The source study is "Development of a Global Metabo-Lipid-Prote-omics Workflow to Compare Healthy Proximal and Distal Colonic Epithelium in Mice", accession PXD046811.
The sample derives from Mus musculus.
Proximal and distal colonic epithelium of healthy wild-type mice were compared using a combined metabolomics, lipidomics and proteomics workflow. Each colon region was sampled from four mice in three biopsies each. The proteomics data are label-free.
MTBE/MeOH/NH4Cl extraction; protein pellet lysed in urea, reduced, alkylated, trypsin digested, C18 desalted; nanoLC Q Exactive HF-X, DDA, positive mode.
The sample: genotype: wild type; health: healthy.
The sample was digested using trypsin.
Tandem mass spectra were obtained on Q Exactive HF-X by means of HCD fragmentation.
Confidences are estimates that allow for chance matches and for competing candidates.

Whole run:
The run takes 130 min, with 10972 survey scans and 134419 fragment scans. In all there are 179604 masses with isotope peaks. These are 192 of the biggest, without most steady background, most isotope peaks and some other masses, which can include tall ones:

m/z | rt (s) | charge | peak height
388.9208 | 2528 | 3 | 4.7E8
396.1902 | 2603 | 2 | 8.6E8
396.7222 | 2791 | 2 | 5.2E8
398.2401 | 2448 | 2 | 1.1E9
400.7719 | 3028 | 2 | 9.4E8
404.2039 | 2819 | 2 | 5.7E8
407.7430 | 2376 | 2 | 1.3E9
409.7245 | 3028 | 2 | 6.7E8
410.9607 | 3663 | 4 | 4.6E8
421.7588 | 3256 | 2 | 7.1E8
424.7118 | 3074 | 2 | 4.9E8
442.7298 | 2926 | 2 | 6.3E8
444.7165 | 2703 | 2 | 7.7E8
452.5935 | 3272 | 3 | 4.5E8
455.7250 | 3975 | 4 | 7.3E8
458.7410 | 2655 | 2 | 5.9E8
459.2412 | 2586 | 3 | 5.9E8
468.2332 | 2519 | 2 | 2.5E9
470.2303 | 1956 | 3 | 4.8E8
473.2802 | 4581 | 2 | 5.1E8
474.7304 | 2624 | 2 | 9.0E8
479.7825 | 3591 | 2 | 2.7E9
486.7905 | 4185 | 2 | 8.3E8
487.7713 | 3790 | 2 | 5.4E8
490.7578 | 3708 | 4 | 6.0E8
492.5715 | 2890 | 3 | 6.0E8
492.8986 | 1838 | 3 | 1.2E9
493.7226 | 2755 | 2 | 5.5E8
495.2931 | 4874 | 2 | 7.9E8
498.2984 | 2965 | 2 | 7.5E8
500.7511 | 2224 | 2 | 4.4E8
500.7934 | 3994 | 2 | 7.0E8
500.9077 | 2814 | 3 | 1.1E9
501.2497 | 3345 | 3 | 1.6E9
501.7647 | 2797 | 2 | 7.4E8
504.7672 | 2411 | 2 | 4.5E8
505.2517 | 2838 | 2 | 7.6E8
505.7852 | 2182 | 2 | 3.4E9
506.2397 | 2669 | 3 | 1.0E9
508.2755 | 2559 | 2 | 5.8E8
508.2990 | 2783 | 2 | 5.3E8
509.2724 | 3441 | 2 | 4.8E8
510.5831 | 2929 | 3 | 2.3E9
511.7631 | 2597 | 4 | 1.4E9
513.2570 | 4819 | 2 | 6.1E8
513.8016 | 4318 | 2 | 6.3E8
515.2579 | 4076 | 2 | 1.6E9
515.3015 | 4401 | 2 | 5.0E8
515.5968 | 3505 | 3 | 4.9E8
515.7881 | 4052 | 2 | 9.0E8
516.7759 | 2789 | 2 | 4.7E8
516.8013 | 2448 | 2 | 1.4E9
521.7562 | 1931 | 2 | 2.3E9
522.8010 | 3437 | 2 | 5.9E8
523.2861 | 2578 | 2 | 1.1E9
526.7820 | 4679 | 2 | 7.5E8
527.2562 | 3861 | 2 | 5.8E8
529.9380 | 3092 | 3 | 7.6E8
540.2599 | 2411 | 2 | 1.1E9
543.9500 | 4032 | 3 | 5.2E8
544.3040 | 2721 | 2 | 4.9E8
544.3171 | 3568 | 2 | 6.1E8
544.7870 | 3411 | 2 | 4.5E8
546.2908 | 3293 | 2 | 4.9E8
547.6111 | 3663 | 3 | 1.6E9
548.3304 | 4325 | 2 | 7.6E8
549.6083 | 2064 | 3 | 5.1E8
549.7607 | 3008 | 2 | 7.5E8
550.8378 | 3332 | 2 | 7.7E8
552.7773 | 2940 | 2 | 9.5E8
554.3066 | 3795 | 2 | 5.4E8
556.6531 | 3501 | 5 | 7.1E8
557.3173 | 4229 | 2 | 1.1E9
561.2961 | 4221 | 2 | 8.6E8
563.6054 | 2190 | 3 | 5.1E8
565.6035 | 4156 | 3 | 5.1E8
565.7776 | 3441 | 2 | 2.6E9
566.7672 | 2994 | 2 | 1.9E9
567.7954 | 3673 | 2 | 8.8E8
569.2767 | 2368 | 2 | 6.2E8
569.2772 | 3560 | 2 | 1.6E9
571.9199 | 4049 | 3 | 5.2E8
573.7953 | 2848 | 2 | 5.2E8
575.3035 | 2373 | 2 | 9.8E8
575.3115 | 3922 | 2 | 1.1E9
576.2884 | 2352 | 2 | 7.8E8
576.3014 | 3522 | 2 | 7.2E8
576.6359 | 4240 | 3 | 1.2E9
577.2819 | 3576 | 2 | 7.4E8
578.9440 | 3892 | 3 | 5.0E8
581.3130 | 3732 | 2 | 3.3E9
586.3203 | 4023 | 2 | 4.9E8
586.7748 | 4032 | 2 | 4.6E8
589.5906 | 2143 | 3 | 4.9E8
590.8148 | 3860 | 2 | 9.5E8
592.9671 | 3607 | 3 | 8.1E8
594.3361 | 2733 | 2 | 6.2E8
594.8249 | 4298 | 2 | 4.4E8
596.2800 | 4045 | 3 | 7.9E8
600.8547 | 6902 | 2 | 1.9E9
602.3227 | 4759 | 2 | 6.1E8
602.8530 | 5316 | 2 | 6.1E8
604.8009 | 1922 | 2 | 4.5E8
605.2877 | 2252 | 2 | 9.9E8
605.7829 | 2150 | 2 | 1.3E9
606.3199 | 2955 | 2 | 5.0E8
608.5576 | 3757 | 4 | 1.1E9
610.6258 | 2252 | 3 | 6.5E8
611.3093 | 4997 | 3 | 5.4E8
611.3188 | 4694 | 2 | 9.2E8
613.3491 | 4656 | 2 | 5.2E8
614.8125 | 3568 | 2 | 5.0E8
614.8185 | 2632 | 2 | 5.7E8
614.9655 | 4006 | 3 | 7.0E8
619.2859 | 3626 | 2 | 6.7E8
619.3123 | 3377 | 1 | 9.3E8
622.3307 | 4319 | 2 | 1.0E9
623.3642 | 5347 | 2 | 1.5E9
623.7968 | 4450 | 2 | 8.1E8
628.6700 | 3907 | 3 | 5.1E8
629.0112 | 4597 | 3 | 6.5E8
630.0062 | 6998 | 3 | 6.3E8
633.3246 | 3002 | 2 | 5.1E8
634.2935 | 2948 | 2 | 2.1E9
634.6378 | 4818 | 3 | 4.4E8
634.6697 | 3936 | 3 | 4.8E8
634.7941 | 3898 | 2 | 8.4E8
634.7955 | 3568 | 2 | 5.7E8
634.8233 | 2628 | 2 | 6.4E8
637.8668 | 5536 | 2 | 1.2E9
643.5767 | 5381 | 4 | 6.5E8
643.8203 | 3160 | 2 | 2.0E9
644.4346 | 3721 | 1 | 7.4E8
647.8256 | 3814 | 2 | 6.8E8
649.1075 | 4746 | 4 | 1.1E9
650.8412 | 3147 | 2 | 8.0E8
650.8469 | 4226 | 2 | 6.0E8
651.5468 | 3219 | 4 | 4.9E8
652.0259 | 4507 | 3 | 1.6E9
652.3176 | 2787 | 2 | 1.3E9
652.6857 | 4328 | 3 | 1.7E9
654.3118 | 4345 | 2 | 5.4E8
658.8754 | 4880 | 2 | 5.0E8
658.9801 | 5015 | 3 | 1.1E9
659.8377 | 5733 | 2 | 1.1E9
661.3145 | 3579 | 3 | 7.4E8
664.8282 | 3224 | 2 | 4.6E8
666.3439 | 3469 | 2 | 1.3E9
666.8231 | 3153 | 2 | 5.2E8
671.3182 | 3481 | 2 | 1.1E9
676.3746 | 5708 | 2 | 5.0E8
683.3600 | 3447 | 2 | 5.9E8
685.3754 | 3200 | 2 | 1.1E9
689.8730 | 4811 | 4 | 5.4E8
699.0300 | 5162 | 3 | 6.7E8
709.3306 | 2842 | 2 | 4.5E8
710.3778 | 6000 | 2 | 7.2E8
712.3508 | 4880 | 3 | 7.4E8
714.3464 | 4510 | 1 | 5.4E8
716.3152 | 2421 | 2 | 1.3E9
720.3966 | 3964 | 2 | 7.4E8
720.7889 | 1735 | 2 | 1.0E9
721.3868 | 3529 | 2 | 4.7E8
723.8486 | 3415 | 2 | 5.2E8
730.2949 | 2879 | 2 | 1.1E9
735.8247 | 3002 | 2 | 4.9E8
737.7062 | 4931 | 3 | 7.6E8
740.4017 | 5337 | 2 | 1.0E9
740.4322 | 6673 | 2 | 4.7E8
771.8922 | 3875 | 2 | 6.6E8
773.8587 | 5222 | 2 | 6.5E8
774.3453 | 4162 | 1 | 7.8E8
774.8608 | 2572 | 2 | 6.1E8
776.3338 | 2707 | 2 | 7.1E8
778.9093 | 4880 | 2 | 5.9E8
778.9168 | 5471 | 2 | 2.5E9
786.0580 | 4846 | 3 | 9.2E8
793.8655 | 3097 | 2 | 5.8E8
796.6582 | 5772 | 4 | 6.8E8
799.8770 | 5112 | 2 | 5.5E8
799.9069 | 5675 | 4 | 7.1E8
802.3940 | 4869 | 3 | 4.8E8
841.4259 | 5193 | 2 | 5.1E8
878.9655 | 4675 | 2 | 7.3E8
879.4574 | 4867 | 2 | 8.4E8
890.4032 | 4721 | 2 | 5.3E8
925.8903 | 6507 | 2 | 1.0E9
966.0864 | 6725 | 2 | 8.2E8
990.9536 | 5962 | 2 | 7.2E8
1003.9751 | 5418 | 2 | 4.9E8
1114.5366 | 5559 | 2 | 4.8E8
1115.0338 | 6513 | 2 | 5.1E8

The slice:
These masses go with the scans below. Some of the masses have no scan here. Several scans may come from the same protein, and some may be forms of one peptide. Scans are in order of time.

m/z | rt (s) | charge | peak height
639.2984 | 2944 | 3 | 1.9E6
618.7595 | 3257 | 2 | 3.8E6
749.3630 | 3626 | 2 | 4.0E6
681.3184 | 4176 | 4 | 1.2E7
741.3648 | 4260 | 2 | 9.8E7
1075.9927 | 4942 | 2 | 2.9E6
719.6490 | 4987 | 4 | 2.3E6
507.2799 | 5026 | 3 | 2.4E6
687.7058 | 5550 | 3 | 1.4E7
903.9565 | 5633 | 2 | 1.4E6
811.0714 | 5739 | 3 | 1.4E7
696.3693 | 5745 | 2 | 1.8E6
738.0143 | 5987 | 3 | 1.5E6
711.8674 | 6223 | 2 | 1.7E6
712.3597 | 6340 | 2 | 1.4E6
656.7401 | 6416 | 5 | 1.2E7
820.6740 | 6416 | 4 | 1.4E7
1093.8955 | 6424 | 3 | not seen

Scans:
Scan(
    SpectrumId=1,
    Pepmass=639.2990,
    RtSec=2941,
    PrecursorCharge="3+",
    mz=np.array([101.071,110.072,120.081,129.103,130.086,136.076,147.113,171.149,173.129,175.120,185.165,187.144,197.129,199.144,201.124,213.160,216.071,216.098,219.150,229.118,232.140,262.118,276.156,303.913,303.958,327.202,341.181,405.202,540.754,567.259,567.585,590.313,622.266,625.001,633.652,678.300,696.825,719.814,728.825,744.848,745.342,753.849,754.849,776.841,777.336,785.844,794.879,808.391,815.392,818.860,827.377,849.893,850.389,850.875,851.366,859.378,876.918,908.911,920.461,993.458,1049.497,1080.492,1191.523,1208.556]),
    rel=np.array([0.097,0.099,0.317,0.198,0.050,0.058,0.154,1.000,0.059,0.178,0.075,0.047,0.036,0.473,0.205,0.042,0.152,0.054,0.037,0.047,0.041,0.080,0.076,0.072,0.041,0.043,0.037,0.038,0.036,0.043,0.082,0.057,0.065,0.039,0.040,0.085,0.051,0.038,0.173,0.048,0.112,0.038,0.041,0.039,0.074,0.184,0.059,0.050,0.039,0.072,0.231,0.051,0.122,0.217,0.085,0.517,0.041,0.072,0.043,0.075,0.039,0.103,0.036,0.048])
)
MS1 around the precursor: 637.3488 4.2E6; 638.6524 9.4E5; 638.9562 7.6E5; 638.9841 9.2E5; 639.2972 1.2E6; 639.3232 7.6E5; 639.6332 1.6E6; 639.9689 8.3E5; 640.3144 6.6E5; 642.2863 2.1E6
Peak annotations:
* 171.149 = a2
* 859.378 = y14++
* 199.144 = b2
* 120.081 = Imm-F
* 827.377 = y14-CH4SO++
* 850.875 = y14-NH3++
* 129.103 = y1-H2O
* 785.844 = y13++
* 728.825 = y12++
* 147.113 = y1
* 1080.492 = y9
* 101.071 = Imm-Q
* 678.300 = y11++
* 262.118 = int. FN
* 276.156 = y2
* 993.458 = y8
* 777.336 = y13-NH3++
* 908.911 = y15++
* 590.313 = y5
* 216.098 = int. NT
* 696.825 = y12-CH4SO++
* 808.391 = y6
* 130.086 = y1-NH3
* 1208.556 = y10
* 876.918 = y15-CH4SO++
* 776.841 = y13-H2O++
* 753.849 = y13-CH4SO++
* 405.202 = y3
* 719.814 = y12-H2O++
* 540.754 = y9++
* 1191.523 = y10-NH3
Assignment: VVFNTM[Oxidation]QSGQW[Dioxidation]GKEEK - probable
Protein: Galectin-4 (Lgals4, Q8K419)

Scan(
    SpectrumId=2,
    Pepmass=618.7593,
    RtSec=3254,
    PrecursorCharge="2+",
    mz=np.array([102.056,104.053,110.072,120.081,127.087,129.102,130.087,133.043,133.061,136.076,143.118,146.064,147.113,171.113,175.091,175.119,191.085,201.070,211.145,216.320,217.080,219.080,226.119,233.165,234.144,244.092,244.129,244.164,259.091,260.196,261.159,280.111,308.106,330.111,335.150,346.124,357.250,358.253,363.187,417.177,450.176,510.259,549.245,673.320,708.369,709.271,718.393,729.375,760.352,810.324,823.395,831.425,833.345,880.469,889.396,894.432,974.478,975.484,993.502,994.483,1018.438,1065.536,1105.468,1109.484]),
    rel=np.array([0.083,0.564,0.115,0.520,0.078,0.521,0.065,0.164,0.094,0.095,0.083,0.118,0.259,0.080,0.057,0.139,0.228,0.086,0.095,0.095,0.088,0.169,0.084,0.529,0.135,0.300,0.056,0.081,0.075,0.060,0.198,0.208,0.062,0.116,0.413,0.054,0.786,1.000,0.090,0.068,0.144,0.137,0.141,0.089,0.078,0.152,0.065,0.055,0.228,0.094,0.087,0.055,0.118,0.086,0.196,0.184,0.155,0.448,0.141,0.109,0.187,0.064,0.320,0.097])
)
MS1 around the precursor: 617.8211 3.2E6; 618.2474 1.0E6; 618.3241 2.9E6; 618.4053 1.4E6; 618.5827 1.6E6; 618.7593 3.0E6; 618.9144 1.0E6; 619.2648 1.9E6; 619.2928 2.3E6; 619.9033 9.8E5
Peak annotations:
* 104.053 = Imm-M
* 129.102 = y1-H2O
* 120.081 = Imm-F
* 1105.468 = y9
* 147.113 = y1
* 191.085 = a2
* 760.352 = y6
* 889.396 = y7
* 1018.438 = y8
* 219.080 = b2
* 510.259 = y4
* 234.144 = y2
* 330.111 = b3-H2O
* 136.076 = Imm-Y
* 363.187 = y3
* 673.320 = y5
* 201.070 = b2-H2O
* 102.056 = Imm-E
* 130.087 = y1-NH3
* 346.124 = int. SEE
Assignment: MSEESYFESK - secure
Protein: Isoform ZAKbeta of Mitogen-activated protein kinase kinase kinase 20 (Map3k20, Q9ESL4-2)
Further peaks fit a co-eluting peptide: C[Carbamidomethyl]FDKFC[Carbamidomethyl]ANTC[Carbamidomethyl]VDC[Carbamidomethyl]R, charge 3, m/z 618.25; its peaks: y1 175.119, b2 308.106, y2 335.150, y3 450.176, y4 549.245, y5 709.271, y6 810.324

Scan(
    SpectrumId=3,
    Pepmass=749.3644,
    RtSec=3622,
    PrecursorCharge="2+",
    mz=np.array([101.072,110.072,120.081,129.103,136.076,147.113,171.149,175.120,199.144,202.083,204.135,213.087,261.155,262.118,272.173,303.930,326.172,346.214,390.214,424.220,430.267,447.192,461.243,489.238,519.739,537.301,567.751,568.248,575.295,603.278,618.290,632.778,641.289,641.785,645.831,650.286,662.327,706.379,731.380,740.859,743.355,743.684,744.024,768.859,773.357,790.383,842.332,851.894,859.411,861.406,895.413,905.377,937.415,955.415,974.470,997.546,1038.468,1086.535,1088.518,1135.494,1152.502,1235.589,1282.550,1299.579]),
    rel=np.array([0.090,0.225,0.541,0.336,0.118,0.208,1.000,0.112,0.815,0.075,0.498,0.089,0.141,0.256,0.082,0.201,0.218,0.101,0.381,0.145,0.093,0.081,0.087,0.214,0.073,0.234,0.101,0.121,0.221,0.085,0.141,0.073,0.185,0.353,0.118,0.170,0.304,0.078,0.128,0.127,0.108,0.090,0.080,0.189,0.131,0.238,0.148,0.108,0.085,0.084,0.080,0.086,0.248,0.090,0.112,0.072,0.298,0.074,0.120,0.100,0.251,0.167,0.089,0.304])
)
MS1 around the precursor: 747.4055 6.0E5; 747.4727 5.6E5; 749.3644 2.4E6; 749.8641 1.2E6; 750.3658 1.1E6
Compared with scan 1, the neutral mass is about 418.16 Da lighter. Recurring here: that scan's b2 and y1. Shifted by that mass, divided by the ion's charge: that scan's y8 to 575.295 (y5 here), y9 to 662.327 (y6 here), y10 to 790.383 (y7 here), y12++ to 519.739 (y9++ here).
Peak annotations:
* 171.149 = a2
* 199.144 = b2
* 120.081 = Imm-F
* 204.135 = y2
* 390.214 = y3
* 641.785 = y11-NH3++
* 129.103 = y1-H2O
* 662.327 = y6
* 1299.579 = y11
* 1038.468 = y9
* 262.118 = int. FN
* 1152.502 = y10
* 937.415 = y8
* 790.383 = y7
* 575.295 = y5
* 147.113 = y1
* 641.289 = y11-H2O++
* 1235.589 = y11-CH4SO
* 773.357 = y7-NH3
* 568.248 = y10-NH3++
* 1088.518 = y10-CH4SO
* 974.470 = y9-CH4SO
* 567.751 = y10-H2O++
* 346.214 = b3
* 1135.494 = y10-NH3
* 101.072 = Imm-Q
* 1282.550 = y11-NH3
* 519.739 = y9++
Assignment: VVFNTM[Oxidation]QSGQWGK - secure
Protein: Galectin-4 (Lgals4, Q8K419)

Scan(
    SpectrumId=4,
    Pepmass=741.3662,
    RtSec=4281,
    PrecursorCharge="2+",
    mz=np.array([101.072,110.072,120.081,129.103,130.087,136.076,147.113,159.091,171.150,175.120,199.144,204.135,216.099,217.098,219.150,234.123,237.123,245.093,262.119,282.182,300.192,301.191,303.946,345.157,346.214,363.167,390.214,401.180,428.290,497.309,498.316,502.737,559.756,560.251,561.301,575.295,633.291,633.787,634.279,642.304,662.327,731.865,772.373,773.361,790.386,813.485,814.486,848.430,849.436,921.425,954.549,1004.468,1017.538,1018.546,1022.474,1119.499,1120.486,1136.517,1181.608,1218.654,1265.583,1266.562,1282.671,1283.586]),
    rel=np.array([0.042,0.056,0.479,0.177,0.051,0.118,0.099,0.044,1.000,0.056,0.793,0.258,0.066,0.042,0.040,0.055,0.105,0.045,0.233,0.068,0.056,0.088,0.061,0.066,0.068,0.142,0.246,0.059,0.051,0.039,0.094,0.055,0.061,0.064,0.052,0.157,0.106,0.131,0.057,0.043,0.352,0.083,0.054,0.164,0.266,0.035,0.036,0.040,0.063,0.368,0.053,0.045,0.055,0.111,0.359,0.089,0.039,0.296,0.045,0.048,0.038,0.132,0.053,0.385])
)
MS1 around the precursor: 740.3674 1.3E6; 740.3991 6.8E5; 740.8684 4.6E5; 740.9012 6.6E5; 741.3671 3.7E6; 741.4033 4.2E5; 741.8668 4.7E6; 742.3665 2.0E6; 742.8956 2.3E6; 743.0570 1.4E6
Compared with scan 3, this peptide measures about 16.00 Da lighter. The peaks in common include that scan's b2, b3, y1, y2, y3, y5, y6 and y7. Moved by the same mass: scan 3's y8 to 921.425, y9 to 1022.474, y10 to 1136.517, y11 to 1283.586.
Peak annotations:
* 171.150 = a2
* 199.144 = b2
* 120.081 = Imm-F
* 1283.586 = y11
* 921.425 = y8
* 1022.474 = y9
* 662.327 = y6
* 1136.517 = y10
* 790.386 = y7
* 204.135 = y2
* 390.214 = y3
* 262.119 = int. FN
* 129.103 = y1-H2O
* 773.361 = y7-NH3
* 575.295 = y5
* 363.167 = int. FNT
* 1266.562 = y11-NH3
* 633.787 = y11-NH3++
* 633.291 = y11-H2O++
* 147.113 = y1
* 1119.499 = y10-NH3
* 346.214 = b3
* 216.099 = int. NT
* 345.157 = int. FNT-H2O
* 560.251 = y10-NH3++
* 559.756 = y10-H2O++
* 401.180 = int. QSGQ
* 234.123 = int. FN-CO
* 502.737 = y9-H2O++
* 772.373 = y7-H2O
* 561.301 = b5
* 130.087 = y1-NH3
* 1004.468 = y9-H2O
* 159.091 = Imm-W
* 101.072 = Imm-Q
* 1265.583 = y11-H2O
Assignment: VVFNTMQSGQWGK - secure
Protein: Galectin-4 (Lgals4, Q8K419)

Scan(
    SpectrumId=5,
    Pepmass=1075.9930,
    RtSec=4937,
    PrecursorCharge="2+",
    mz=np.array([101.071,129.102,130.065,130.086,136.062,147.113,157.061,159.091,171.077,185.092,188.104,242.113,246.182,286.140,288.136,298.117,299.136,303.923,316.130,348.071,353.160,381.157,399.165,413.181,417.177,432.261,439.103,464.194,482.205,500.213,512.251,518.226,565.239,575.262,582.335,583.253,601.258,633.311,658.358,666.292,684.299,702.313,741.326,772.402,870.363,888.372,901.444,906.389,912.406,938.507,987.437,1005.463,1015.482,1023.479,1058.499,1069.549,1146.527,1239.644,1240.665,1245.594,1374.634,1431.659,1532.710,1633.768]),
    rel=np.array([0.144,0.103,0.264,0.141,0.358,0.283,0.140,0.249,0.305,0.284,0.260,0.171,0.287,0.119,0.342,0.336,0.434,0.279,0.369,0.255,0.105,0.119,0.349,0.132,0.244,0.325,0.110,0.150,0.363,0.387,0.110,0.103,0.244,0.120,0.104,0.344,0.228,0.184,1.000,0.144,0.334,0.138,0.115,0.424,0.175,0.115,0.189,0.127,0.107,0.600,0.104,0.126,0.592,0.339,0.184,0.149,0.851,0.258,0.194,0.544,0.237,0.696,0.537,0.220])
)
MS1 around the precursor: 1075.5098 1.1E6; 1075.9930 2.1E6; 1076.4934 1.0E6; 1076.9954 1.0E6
Peak annotations:
* 658.358 = y5
* 1146.527 = y9
* 1431.659 = y12
* 1015.482 = y8
* 1245.594 = y10
* 1532.710 = y13
* 772.402 = y6
* 500.213 = b4-H2O
* 316.130 = b2
* 399.165 = b3-H2O
* 288.136 = a2
* 298.117 = b2-H2O
* 432.261 = y3
* 246.182 = y2
* 147.113 = y1
* 159.091 = Imm-W
* 417.177 = b3
* 1374.634 = y11
* 601.258 = b5-H2O
* 1633.768 = y14
* 901.444 = y7
* 130.086 = y1-NH3
* 702.313 = b6-H2O
* 413.181 = int. PEW
* 906.389 = b8
* 1005.463 = b9
* 286.140 = int. GEV
* 888.372 = b8-H2O
* 512.251 = int. PEWV
* 987.437 = b9-H2O
* 518.226 = b4
* 129.102 = y1-H2O
Assignment: EWTTTTGEVMNENPEWVK - secure
Protein: Soluble calcium-activated nucleotidase 1 (Cant1, Q8VCF1)

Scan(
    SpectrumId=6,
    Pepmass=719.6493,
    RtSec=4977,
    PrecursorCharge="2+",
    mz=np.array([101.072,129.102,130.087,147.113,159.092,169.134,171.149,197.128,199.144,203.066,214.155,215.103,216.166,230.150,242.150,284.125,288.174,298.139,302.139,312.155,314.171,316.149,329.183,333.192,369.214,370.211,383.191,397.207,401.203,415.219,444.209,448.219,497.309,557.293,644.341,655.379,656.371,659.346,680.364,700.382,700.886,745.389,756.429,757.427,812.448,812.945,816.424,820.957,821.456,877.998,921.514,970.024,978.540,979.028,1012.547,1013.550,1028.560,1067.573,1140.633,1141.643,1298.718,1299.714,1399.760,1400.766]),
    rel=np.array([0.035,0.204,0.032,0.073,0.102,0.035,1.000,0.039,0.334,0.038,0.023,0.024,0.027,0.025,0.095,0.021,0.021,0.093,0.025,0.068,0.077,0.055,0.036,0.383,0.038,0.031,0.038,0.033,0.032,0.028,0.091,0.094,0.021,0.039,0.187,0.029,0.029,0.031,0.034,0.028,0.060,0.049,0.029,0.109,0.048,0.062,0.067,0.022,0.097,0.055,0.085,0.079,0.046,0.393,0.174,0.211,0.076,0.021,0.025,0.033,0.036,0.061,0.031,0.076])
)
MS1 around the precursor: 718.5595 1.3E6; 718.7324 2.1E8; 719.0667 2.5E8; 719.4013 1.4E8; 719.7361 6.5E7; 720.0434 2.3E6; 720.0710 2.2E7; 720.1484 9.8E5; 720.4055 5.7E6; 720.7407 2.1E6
Peak annotations: none made
Assignment: no reliable match
Part of the spectrum fits: VVDSLQLTGTKPVATPVDWK, charge 3, m/z 718.73; its peaks: y1 147.113, b2 199.144, b3 314.171, y2 333.192, b4 401.203, y3 448.219, y5 644.341, y6 745.389, y7 816.424, y9 1012.547, y12 1298.718, y13 1399.760

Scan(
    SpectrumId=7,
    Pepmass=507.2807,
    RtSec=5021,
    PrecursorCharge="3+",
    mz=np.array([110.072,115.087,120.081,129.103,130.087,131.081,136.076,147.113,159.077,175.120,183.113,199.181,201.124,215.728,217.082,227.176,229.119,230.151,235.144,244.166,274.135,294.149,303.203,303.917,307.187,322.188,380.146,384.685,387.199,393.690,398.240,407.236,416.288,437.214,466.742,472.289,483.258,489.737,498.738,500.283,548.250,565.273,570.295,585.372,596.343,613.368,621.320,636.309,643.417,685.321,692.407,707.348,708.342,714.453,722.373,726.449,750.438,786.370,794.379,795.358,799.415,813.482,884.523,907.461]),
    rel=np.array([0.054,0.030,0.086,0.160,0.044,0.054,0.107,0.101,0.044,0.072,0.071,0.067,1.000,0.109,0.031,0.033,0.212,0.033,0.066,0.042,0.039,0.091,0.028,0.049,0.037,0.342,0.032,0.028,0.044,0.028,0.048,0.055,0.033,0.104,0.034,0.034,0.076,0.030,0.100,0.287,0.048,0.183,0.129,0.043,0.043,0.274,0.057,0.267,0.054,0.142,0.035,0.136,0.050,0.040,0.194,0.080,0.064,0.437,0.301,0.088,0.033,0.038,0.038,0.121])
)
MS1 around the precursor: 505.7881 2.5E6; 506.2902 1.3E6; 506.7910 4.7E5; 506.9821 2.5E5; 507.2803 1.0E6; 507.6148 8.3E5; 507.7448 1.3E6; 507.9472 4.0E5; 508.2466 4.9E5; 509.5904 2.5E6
Peak annotations:
* 322.188 = y2
* 794.379 = y7
* 500.283 = b5
* 613.368 = b6
* 636.309 = y5
* 565.273 = y4
* 707.348 = y6
* 907.461 = y8
* 437.214 = y3
* 120.081 = Imm-F
* 726.449 = b7
* 483.258 = b5-NH3
* 175.120 = y1
* 398.240 = b8-H2O++
* 548.250 = y4-NH3
* 387.199 = b4
* 585.372 = a6
* 596.343 = b6-NH3
* 274.135 = y4-H2O++
* 884.523 = b9
* 813.482 = b8
* 307.187 = b6++
* 472.289 = a5
Assignment: KGSNLLLSAAQDFR - secure
Protein: Soluble calcium-activated nucleotidase 1 (Cant1, Q8VCF1)
Further peaks fit a co-eluting peptide: LLIHQSLAGGIIGVK, charge 3, m/z 506.98; its peaks: y1 147.113, b2 227.176, y3 303.203, y4 416.288, y7 643.417, b6 692.407, y8 714.453

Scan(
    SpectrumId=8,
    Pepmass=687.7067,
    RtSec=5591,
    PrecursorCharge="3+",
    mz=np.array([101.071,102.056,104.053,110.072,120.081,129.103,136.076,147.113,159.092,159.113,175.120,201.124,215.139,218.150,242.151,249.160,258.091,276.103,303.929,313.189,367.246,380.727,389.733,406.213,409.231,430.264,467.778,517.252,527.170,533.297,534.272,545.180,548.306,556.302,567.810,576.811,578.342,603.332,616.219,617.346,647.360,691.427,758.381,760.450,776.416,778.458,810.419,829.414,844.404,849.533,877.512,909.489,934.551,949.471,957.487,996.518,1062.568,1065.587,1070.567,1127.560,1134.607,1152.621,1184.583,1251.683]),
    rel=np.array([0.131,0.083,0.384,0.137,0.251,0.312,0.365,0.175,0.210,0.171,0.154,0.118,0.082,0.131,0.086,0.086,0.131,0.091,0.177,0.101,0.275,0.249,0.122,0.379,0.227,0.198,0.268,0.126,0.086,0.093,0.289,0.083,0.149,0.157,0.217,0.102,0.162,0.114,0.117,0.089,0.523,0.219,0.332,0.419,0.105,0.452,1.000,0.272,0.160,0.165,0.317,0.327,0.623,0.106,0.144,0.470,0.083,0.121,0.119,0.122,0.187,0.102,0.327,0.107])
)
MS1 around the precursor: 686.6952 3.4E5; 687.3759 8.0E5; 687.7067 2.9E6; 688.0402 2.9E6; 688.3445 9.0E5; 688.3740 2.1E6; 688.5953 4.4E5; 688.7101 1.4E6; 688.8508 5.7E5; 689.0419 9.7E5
Peak annotations:
* 810.419 = y7
* 934.551 = b10
* 647.360 = y6
* 996.518 = y9
* 778.458 = b8
* 760.450 = b8-H2O
* 104.053 = Imm-M
* 406.213 = y4
* 136.076 = Imm-Y
* 909.489 = y8
* 1184.583 = y11
* 129.103 = y1-H2O
* 534.272 = y5
* 367.246 = b3
* 467.778 = b10++
* 380.727 = b8-H2O++
* 691.427 = b7
* 567.810 = b12-H2O++
* 430.264 = b9-H2O++
* 1134.607 = b12-H2O
* 147.113 = y1
* 578.342 = b6
* 175.120 = b3-H2O++
* 101.071 = Imm-Q
* 258.091 = int. GMS-H2O
* 218.150 = y2
* 389.733 = b8++
* 1127.560 = y10
* 1065.587 = b11
* 201.124 = y2-NH3
* 1251.683 = b13
* 1152.621 = b12
* 576.811 = b12++
* 533.297 = b11++
* 276.103 = int. GMS
* 617.346 = b13-H2O++
* 242.151 = int. IQ
Assignment: RPIPGGLSVGMSVYIQGMAK - secure
Protein: Galectin-4 (Lgals4, Q8K419)

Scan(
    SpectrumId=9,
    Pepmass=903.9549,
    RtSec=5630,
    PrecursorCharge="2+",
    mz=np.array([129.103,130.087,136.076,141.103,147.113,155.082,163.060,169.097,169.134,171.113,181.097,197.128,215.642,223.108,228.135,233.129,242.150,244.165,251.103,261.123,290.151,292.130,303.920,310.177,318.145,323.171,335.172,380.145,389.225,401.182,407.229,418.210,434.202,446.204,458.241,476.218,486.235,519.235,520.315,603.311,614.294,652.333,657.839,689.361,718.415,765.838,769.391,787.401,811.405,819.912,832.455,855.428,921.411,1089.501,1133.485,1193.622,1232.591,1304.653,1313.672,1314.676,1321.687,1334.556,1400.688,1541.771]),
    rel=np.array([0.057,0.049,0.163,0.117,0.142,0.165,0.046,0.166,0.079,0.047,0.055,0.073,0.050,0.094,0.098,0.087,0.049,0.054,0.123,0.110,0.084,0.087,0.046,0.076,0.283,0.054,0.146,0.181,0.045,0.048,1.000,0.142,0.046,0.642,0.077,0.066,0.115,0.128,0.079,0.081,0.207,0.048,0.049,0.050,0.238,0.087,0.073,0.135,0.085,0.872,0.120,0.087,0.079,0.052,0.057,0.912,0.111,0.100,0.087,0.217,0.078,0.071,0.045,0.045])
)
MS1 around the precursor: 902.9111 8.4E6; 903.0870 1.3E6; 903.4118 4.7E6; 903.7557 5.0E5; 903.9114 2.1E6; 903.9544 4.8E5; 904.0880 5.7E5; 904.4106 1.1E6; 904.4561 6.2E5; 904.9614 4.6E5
Peak annotations:
* 407.229 = y3
* 1193.622 = y10
* 819.912 = y14++
* 446.204 = int. PGYQ
* 318.145 = int. PGY
* 718.415 = y6
* 614.294 = b6
* 169.097 = b2
* 155.082 = int. PG
* 136.076 = Imm-Y
* 147.113 = y1
* 832.455 = y7
* 141.103 = a2
* 486.235 = b5
* 261.123 = int. PY
* 1304.653 = y11-NH3
* 233.129 = int. PY-CO
* 855.428 = y15++
* 292.130 = int. YQ
* 811.405 = y14-NH3++
* 520.315 = y4
* 1321.687 = y11
* 458.241 = a5
* 310.177 = y2
* 129.103 = y1-H2O
* 323.171 = b4
* 1089.501 = b10
* 130.087 = y1-NH3
* 652.333 = y11-H2O++
* 1541.771 = y13
* 1400.688 = b13
Assignment: PAPGYQPTYNPTLPYK - secure
Protein: Galectin-4 (Lgals4, Q8K419) (or a close relative)

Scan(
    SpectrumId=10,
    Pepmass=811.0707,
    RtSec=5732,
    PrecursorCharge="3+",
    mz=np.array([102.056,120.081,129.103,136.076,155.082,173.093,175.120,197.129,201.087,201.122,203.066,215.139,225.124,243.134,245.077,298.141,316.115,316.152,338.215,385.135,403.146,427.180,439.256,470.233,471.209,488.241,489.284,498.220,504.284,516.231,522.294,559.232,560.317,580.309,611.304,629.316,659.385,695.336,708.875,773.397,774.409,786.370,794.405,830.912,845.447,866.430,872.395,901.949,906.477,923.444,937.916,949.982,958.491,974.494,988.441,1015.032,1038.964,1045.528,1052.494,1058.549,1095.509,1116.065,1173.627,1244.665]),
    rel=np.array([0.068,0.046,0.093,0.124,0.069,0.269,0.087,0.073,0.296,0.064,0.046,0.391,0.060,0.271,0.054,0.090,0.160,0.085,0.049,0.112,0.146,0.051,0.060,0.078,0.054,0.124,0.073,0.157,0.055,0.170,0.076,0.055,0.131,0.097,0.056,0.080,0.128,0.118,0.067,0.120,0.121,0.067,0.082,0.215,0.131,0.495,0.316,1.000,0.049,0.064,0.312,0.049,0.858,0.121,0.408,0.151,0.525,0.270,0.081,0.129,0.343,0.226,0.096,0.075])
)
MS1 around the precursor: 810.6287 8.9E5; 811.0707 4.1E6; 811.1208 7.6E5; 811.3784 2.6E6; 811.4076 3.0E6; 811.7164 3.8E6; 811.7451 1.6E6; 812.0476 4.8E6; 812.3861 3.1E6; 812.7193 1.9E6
Peak annotations:
* 901.949 = y18++
* 958.491 = y19++
* 866.430 = y17++
* 201.087 = b2
* 1045.528 = y10
* 173.093 = a2
* 1116.065 = y22++
* 830.912 = y16++
* 516.231 = b5
* 316.115 = b3
* 498.220 = b5-H2O
* 1015.032 = y20++
* 403.146 = b4
* 845.447 = y8
* 560.317 = y5
* 1058.549 = y21++
* 659.385 = y6
* 774.409 = y7
* 974.494 = y9
* 773.397 = y15++
* 385.135 = b4-H2O
* 1173.627 = y11
* 298.141 = int. DSL-H2O
* 175.120 = y1
* 316.152 = int. DSL
* 629.316 = b6
* 1244.665 = y12
* 489.284 = y4
* 102.056 = Imm-E
* 708.875 = y14++
* 201.122 = int. SL
* 611.304 = b6-H2O
* 245.077 = int. ED
* 949.982 = y19-NH3++
* 203.066 = int. DS
Assignment: AEDSLLAADETAAKAEADVASLNR - secure
Protein: Tpm1 protein (Tpm1, B7ZNL3)

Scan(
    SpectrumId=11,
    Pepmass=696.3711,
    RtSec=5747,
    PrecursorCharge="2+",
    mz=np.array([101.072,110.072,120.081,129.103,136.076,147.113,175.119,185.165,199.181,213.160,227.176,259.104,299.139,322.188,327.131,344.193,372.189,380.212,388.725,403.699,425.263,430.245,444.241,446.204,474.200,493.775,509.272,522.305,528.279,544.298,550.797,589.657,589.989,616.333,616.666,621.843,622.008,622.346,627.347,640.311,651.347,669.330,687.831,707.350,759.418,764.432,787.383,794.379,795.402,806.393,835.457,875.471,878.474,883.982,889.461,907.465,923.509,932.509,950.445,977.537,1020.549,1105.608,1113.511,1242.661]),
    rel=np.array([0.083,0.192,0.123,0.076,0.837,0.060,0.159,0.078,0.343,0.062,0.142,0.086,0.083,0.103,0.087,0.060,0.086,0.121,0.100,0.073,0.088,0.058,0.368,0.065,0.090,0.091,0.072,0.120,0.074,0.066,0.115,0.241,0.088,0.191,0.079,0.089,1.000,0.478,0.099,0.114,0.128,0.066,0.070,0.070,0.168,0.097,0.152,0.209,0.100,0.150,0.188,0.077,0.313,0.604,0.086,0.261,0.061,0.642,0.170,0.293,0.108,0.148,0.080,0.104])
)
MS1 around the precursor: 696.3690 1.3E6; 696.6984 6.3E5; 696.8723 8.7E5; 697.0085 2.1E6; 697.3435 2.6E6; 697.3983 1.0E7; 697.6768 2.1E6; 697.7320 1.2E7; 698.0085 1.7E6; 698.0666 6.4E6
Relative to scan 7, this peptide measures about 128.09 Da lighter. Shared peaks include scan 7's y1, y2, y6, y7 and y8. Shifted by that mass: scan 7's b4 to 259.104 (b3 here), b5 to 372.189 (b4 here).
Peak annotations:
* 907.465 = y8
* 794.379 = y7
* 175.119 = y1
* 120.081 = Imm-F
* 1020.549 = y9
* 322.188 = y2
* 889.461 = y8-H2O
* 259.104 = b3
* 372.189 = b4
* 101.072 = Imm-Q
* 707.350 = y6
* 344.193 = a4
Assignment: GSNLLLSAAQDFR - probable
Protein: Soluble calcium-activated nucleotidase 1 (Cant1, Q8VCF1)
Further peaks fit a co-eluting peptide: NAKDVVVSYYYFYQMAK, charge 3, m/z 697.01; its peaks: y1 147.113, b5 528.279, b6 627.347, y5 640.311, y6 787.383, y7 950.445, y8 1113.511

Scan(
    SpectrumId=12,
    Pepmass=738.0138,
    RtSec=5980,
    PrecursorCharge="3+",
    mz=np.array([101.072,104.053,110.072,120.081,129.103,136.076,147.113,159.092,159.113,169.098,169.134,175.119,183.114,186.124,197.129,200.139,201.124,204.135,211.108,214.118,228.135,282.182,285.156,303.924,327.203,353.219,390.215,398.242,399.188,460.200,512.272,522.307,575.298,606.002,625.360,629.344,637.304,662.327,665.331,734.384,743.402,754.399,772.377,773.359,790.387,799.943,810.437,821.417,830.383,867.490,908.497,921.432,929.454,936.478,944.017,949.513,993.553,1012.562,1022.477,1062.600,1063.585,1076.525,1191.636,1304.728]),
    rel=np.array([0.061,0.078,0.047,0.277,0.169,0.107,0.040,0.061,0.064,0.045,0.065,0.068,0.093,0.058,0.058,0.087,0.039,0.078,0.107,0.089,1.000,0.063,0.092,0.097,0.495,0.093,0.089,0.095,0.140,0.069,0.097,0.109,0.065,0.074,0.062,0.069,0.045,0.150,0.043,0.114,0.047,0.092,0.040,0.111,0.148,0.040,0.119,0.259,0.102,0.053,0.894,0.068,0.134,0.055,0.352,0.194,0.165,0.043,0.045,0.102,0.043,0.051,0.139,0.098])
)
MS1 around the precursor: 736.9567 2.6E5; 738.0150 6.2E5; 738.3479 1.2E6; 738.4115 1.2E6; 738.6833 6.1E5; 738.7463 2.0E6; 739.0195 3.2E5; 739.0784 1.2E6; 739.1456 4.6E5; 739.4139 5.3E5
Peak annotations:
* 120.081 = Imm-F
* 129.103 = y1-H2O
* 662.327 = y6
* 790.387 = y7
* 929.454 = b8
* 773.359 = y7-NH3
* 830.383 = b7
* 390.215 = y3
* 104.053 = Imm-M
* 204.135 = y2
* 921.432 = y8
* 575.298 = y5
* 159.092 = Imm-W
* 101.072 = Imm-Q
* 186.124 = y2-H2O
* 1076.525 = b9
* 637.304 = b11-H2O++
* 1022.477 = y9
* 147.113 = y1
* 772.377 = y7-H2O
Assignment: FD[Dehydrated]GWDKVVFNTMQSGQWGK - uncertain; FDGWD[Dehydrated]KVVFNTMQSGQWGK - uncertain
The site of the modification is ambiguous.
Protein: Galectin-4 (Lgals4, Q8K419)

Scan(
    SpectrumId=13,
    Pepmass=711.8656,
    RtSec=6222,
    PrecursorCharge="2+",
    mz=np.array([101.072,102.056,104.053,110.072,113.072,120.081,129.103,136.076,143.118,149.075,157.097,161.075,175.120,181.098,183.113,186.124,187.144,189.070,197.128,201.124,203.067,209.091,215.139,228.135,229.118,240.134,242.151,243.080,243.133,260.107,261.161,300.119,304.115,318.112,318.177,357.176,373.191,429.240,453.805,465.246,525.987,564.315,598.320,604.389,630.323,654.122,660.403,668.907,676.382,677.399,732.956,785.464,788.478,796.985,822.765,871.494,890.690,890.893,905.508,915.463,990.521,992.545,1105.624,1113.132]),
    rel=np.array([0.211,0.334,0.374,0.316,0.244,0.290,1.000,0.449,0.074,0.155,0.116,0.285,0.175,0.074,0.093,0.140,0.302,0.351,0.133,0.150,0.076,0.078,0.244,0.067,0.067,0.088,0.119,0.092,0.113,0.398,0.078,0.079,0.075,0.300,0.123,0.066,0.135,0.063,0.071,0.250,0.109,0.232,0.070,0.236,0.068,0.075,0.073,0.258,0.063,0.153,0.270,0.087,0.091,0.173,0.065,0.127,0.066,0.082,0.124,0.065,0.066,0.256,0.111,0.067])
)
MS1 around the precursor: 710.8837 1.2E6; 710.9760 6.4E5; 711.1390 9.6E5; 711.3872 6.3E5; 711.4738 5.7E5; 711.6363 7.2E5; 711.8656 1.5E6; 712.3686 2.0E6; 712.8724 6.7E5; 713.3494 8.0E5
Peak annotations:
* 129.103 = y1-H2O
* 104.053 = Imm-M
* 189.070 = b2
* 102.056 = Imm-E
* 318.112 = b3
* 120.081 = Imm-F
* 161.075 = a2
* 992.545 = y9
* 465.246 = y4
* 564.315 = y5
* 677.399 = y6
* 186.124 = y2-H2O
* 905.508 = y8
* 318.177 = y3
* 1105.624 = y10
Assignment: GMELSDLIVFNGK - probable
Protein: Soluble calcium-activated nucleotidase 1 (Cant1, Q8VCF1)

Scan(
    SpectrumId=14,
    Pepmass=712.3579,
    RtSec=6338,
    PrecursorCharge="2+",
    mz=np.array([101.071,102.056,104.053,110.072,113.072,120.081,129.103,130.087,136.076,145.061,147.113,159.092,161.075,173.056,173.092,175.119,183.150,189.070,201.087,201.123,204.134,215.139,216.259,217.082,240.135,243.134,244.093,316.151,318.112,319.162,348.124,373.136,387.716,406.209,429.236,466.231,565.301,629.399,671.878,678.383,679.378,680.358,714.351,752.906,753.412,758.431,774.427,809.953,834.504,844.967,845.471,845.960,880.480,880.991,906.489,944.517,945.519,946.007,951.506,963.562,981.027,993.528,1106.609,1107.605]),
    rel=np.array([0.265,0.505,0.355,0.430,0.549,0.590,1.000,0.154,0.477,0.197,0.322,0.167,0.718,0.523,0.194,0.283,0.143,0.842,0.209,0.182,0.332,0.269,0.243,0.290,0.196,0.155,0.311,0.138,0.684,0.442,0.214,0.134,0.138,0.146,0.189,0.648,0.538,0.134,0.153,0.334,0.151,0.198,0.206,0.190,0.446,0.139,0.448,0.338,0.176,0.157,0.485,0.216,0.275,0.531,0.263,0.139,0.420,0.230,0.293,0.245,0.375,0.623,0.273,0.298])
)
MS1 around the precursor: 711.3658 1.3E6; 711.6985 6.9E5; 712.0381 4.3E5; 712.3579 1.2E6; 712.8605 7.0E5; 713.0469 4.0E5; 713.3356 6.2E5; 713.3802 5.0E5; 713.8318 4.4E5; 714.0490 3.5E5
Compared with scan 13, the neutral mass is about 0.98 Da heavier. Shared peaks include scan 13's b2 and b3. Shifted by that mass: scan 13's y3 to 319.162, y4 to 466.231, y5 to 565.301, y6 to 678.383, y8 to 906.489.
Peak annotations:
* 129.103 = y1-H2O
* 189.070 = b2
* 161.075 = a2
* 318.112 = b3
* 466.231 = y4
* 993.528 = y9
* 120.081 = Imm-F
* 565.301 = y5
* 102.056 = Imm-E
* 319.162 = y3
* 104.053 = Imm-M
* 678.383 = y6
* 204.134 = y2
* 147.113 = y1
* 1107.605 = y10 M+1
* 1106.609 = y10
* 906.489 = y8
* 429.236 = int. LSDL
* 130.087 = y1-NH3
* 316.151 = int. LSD
Assignment: GMELSDLIVFN[Deamidated]GK - secure
Protein: Soluble calcium-activated nucleotidase 1 (Cant1, Q8VCF1)

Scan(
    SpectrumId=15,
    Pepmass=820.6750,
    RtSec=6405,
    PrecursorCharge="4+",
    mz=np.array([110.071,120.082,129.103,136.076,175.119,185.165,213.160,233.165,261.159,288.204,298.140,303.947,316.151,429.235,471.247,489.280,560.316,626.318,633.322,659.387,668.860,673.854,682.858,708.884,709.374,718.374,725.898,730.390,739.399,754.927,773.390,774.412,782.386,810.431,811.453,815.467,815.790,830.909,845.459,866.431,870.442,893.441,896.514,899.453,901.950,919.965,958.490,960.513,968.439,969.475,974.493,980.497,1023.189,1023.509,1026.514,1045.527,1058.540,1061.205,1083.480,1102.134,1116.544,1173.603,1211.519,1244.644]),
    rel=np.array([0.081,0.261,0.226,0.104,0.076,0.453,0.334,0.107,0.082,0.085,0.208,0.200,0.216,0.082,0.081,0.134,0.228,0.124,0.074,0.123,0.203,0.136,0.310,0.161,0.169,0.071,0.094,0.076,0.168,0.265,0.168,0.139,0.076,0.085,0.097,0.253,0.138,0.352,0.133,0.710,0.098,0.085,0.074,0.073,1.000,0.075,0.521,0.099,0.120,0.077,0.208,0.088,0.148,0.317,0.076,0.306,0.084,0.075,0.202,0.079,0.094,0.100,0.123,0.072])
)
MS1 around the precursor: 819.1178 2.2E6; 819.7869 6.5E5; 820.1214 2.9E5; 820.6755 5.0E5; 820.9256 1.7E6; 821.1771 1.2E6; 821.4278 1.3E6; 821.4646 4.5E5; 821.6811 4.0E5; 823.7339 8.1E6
Compared with scan 10, the neutral mass is about 848.48 Da heavier. Shared peaks include that scan's y12, y14++, y15++, y16++, y17++, y18++, y19++ and y21++.
Peak annotations:
* 901.950 = y18++
* 866.431 = y17++
* 958.490 = y19++
* 185.165 = a2
* 830.909 = y16++
* 213.160 = b2
* 682.858 = b12++
* 1045.527 = y10
* 560.316 = y5
* 316.151 = int. DSL
* 974.493 = y9
* 298.140 = int. DSL-H2O
* 739.399 = b13++
* 773.390 = y15++
* 708.884 = y14++
* 1023.189 = y29+++
* 774.412 = y7
* 673.854 = b12-H2O++
* 489.280 = y4
* 845.459 = y8
* 626.318 = b11++
* 659.387 = y6
* 1173.603 = y11
* 810.431 = b15++
* 893.441 = y18-NH3++
* 1058.540 = y21++
* 429.235 = int. DSLL
* 471.247 = b4
* 110.071 = Imm-H
* 730.390 = b13-H2O++
* 175.119 = y1
* 899.453 = y26+++
* 1244.644 = y12
Assignment: VLEELHKAEDSLLAADETAAKAEADVASLNR - secure
Protein: Tpm1 protein (Tpm1, B7ZNL3)

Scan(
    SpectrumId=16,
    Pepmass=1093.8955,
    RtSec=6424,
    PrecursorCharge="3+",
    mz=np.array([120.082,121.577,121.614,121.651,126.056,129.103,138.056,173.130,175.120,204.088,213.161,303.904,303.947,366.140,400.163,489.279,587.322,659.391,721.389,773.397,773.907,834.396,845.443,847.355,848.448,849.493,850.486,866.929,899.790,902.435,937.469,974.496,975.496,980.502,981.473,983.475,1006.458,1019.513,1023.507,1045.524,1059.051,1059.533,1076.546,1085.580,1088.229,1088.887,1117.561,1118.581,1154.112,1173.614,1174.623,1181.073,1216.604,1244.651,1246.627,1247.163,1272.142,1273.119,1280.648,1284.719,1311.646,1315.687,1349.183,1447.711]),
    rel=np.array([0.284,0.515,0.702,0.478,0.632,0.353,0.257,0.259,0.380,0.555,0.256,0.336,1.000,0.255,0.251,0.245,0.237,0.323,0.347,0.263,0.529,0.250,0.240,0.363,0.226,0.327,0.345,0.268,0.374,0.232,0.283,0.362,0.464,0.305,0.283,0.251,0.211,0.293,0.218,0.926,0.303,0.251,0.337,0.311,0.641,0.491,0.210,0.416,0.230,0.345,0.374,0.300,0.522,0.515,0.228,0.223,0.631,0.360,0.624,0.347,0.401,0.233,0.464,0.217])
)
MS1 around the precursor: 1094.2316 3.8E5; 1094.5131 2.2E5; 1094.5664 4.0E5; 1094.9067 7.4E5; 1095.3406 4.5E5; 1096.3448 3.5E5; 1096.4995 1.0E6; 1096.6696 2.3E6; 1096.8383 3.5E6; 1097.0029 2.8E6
The same neutral mass as scan 15, in a different charge state and at about the same time. Recurring here: scan 15's y4, y6, y8, y9, y10, y11, y12 and y15++.
Peak annotations:
* 1045.524 = y10
* 1088.229 = precursor-NH3+++
* 1244.651 = y12
* 175.120 = y1
* 1174.623 = y11 M+1
* 974.496 = y9
* 721.389 = b6
* 1173.614 = y11
* 849.493 = b7
* 659.391 = y6
* 773.397 = y15++
* 213.161 = b2
* 489.279 = y4
* 845.443 = y8
* 587.322 = y11++
* 1315.687 = y13
Assignment: VLEELHKAEDSLLAADETAAKAEADVASLNR - probable
Protein: Tpm1 protein (Tpm1, B7ZNL3)

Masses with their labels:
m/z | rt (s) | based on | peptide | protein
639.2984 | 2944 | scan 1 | VVFNTM[Oxidation]QSGQW[Dioxidation]GKEEK | Lgals4
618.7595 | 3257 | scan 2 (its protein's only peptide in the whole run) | MSEESYFESK | Map3k20 (rests on one peptide)
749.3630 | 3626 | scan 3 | VVFNTM[Oxidation]QSGQWGK | Lgals4
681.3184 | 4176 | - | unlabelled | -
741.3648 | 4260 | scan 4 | VVFNTMQSGQWGK | Lgals4
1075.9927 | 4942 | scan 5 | EWTTTTGEVMNENPEWVK | Cant1
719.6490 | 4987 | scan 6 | unlabelled | -
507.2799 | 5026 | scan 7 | KGSNLLLSAAQDFR | Cant1
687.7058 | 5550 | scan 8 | RPIPGGLSVGMSVYIQGMAK | Lgals4
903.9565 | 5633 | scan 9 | PAPGYQPTYNPTLPYK | Lgals4 (or a close relative)
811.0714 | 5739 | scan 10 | AEDSLLAADETAAKAEADVASLNR | Tpm1
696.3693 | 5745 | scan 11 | GSNLLLSAAQDFR | Cant1
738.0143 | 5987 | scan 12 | FD[Dehydrated]GWDKVVFNTMQSGQWGK (site uncertain) | Lgals4
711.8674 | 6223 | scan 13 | GMELSDLIVFNGK | Cant1
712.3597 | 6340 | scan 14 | GMELSDLIVFN[Deamidated]GK | Cant1
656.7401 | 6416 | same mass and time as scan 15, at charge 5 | VLEELHKAEDSLLAADETAAKAEADVASLNR | Tpm1
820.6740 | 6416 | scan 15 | VLEELHKAEDSLLAADETAAKAEADVASLNR | Tpm1
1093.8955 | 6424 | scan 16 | VLEELHKAEDSLLAADETAAKAEADVASLNR | Tpm1

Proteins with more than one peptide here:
- Scans 1, 3, 4, 8, 9 and 12: 5 peptides of Galectin-4 (Lgals4, Q8K419). These scans cover residues 5-40 and 68-89 of its 326 residues. 1 of the peptides could also come from a close relative.
- Scans 5, 7, 11, 13 and 14: 4 peptides of Soluble calcium-activated nucleotidase 1 (Cant1, Q8VCF1). These scans cover residues 166-178, 234-251 and 317-330 of its 403 residues.
- Scans 10, 15 and 16: 2 peptides of Tpm1 protein (Tpm1, B7ZNL3). These scans cover residues 60-90 of its 284 residues.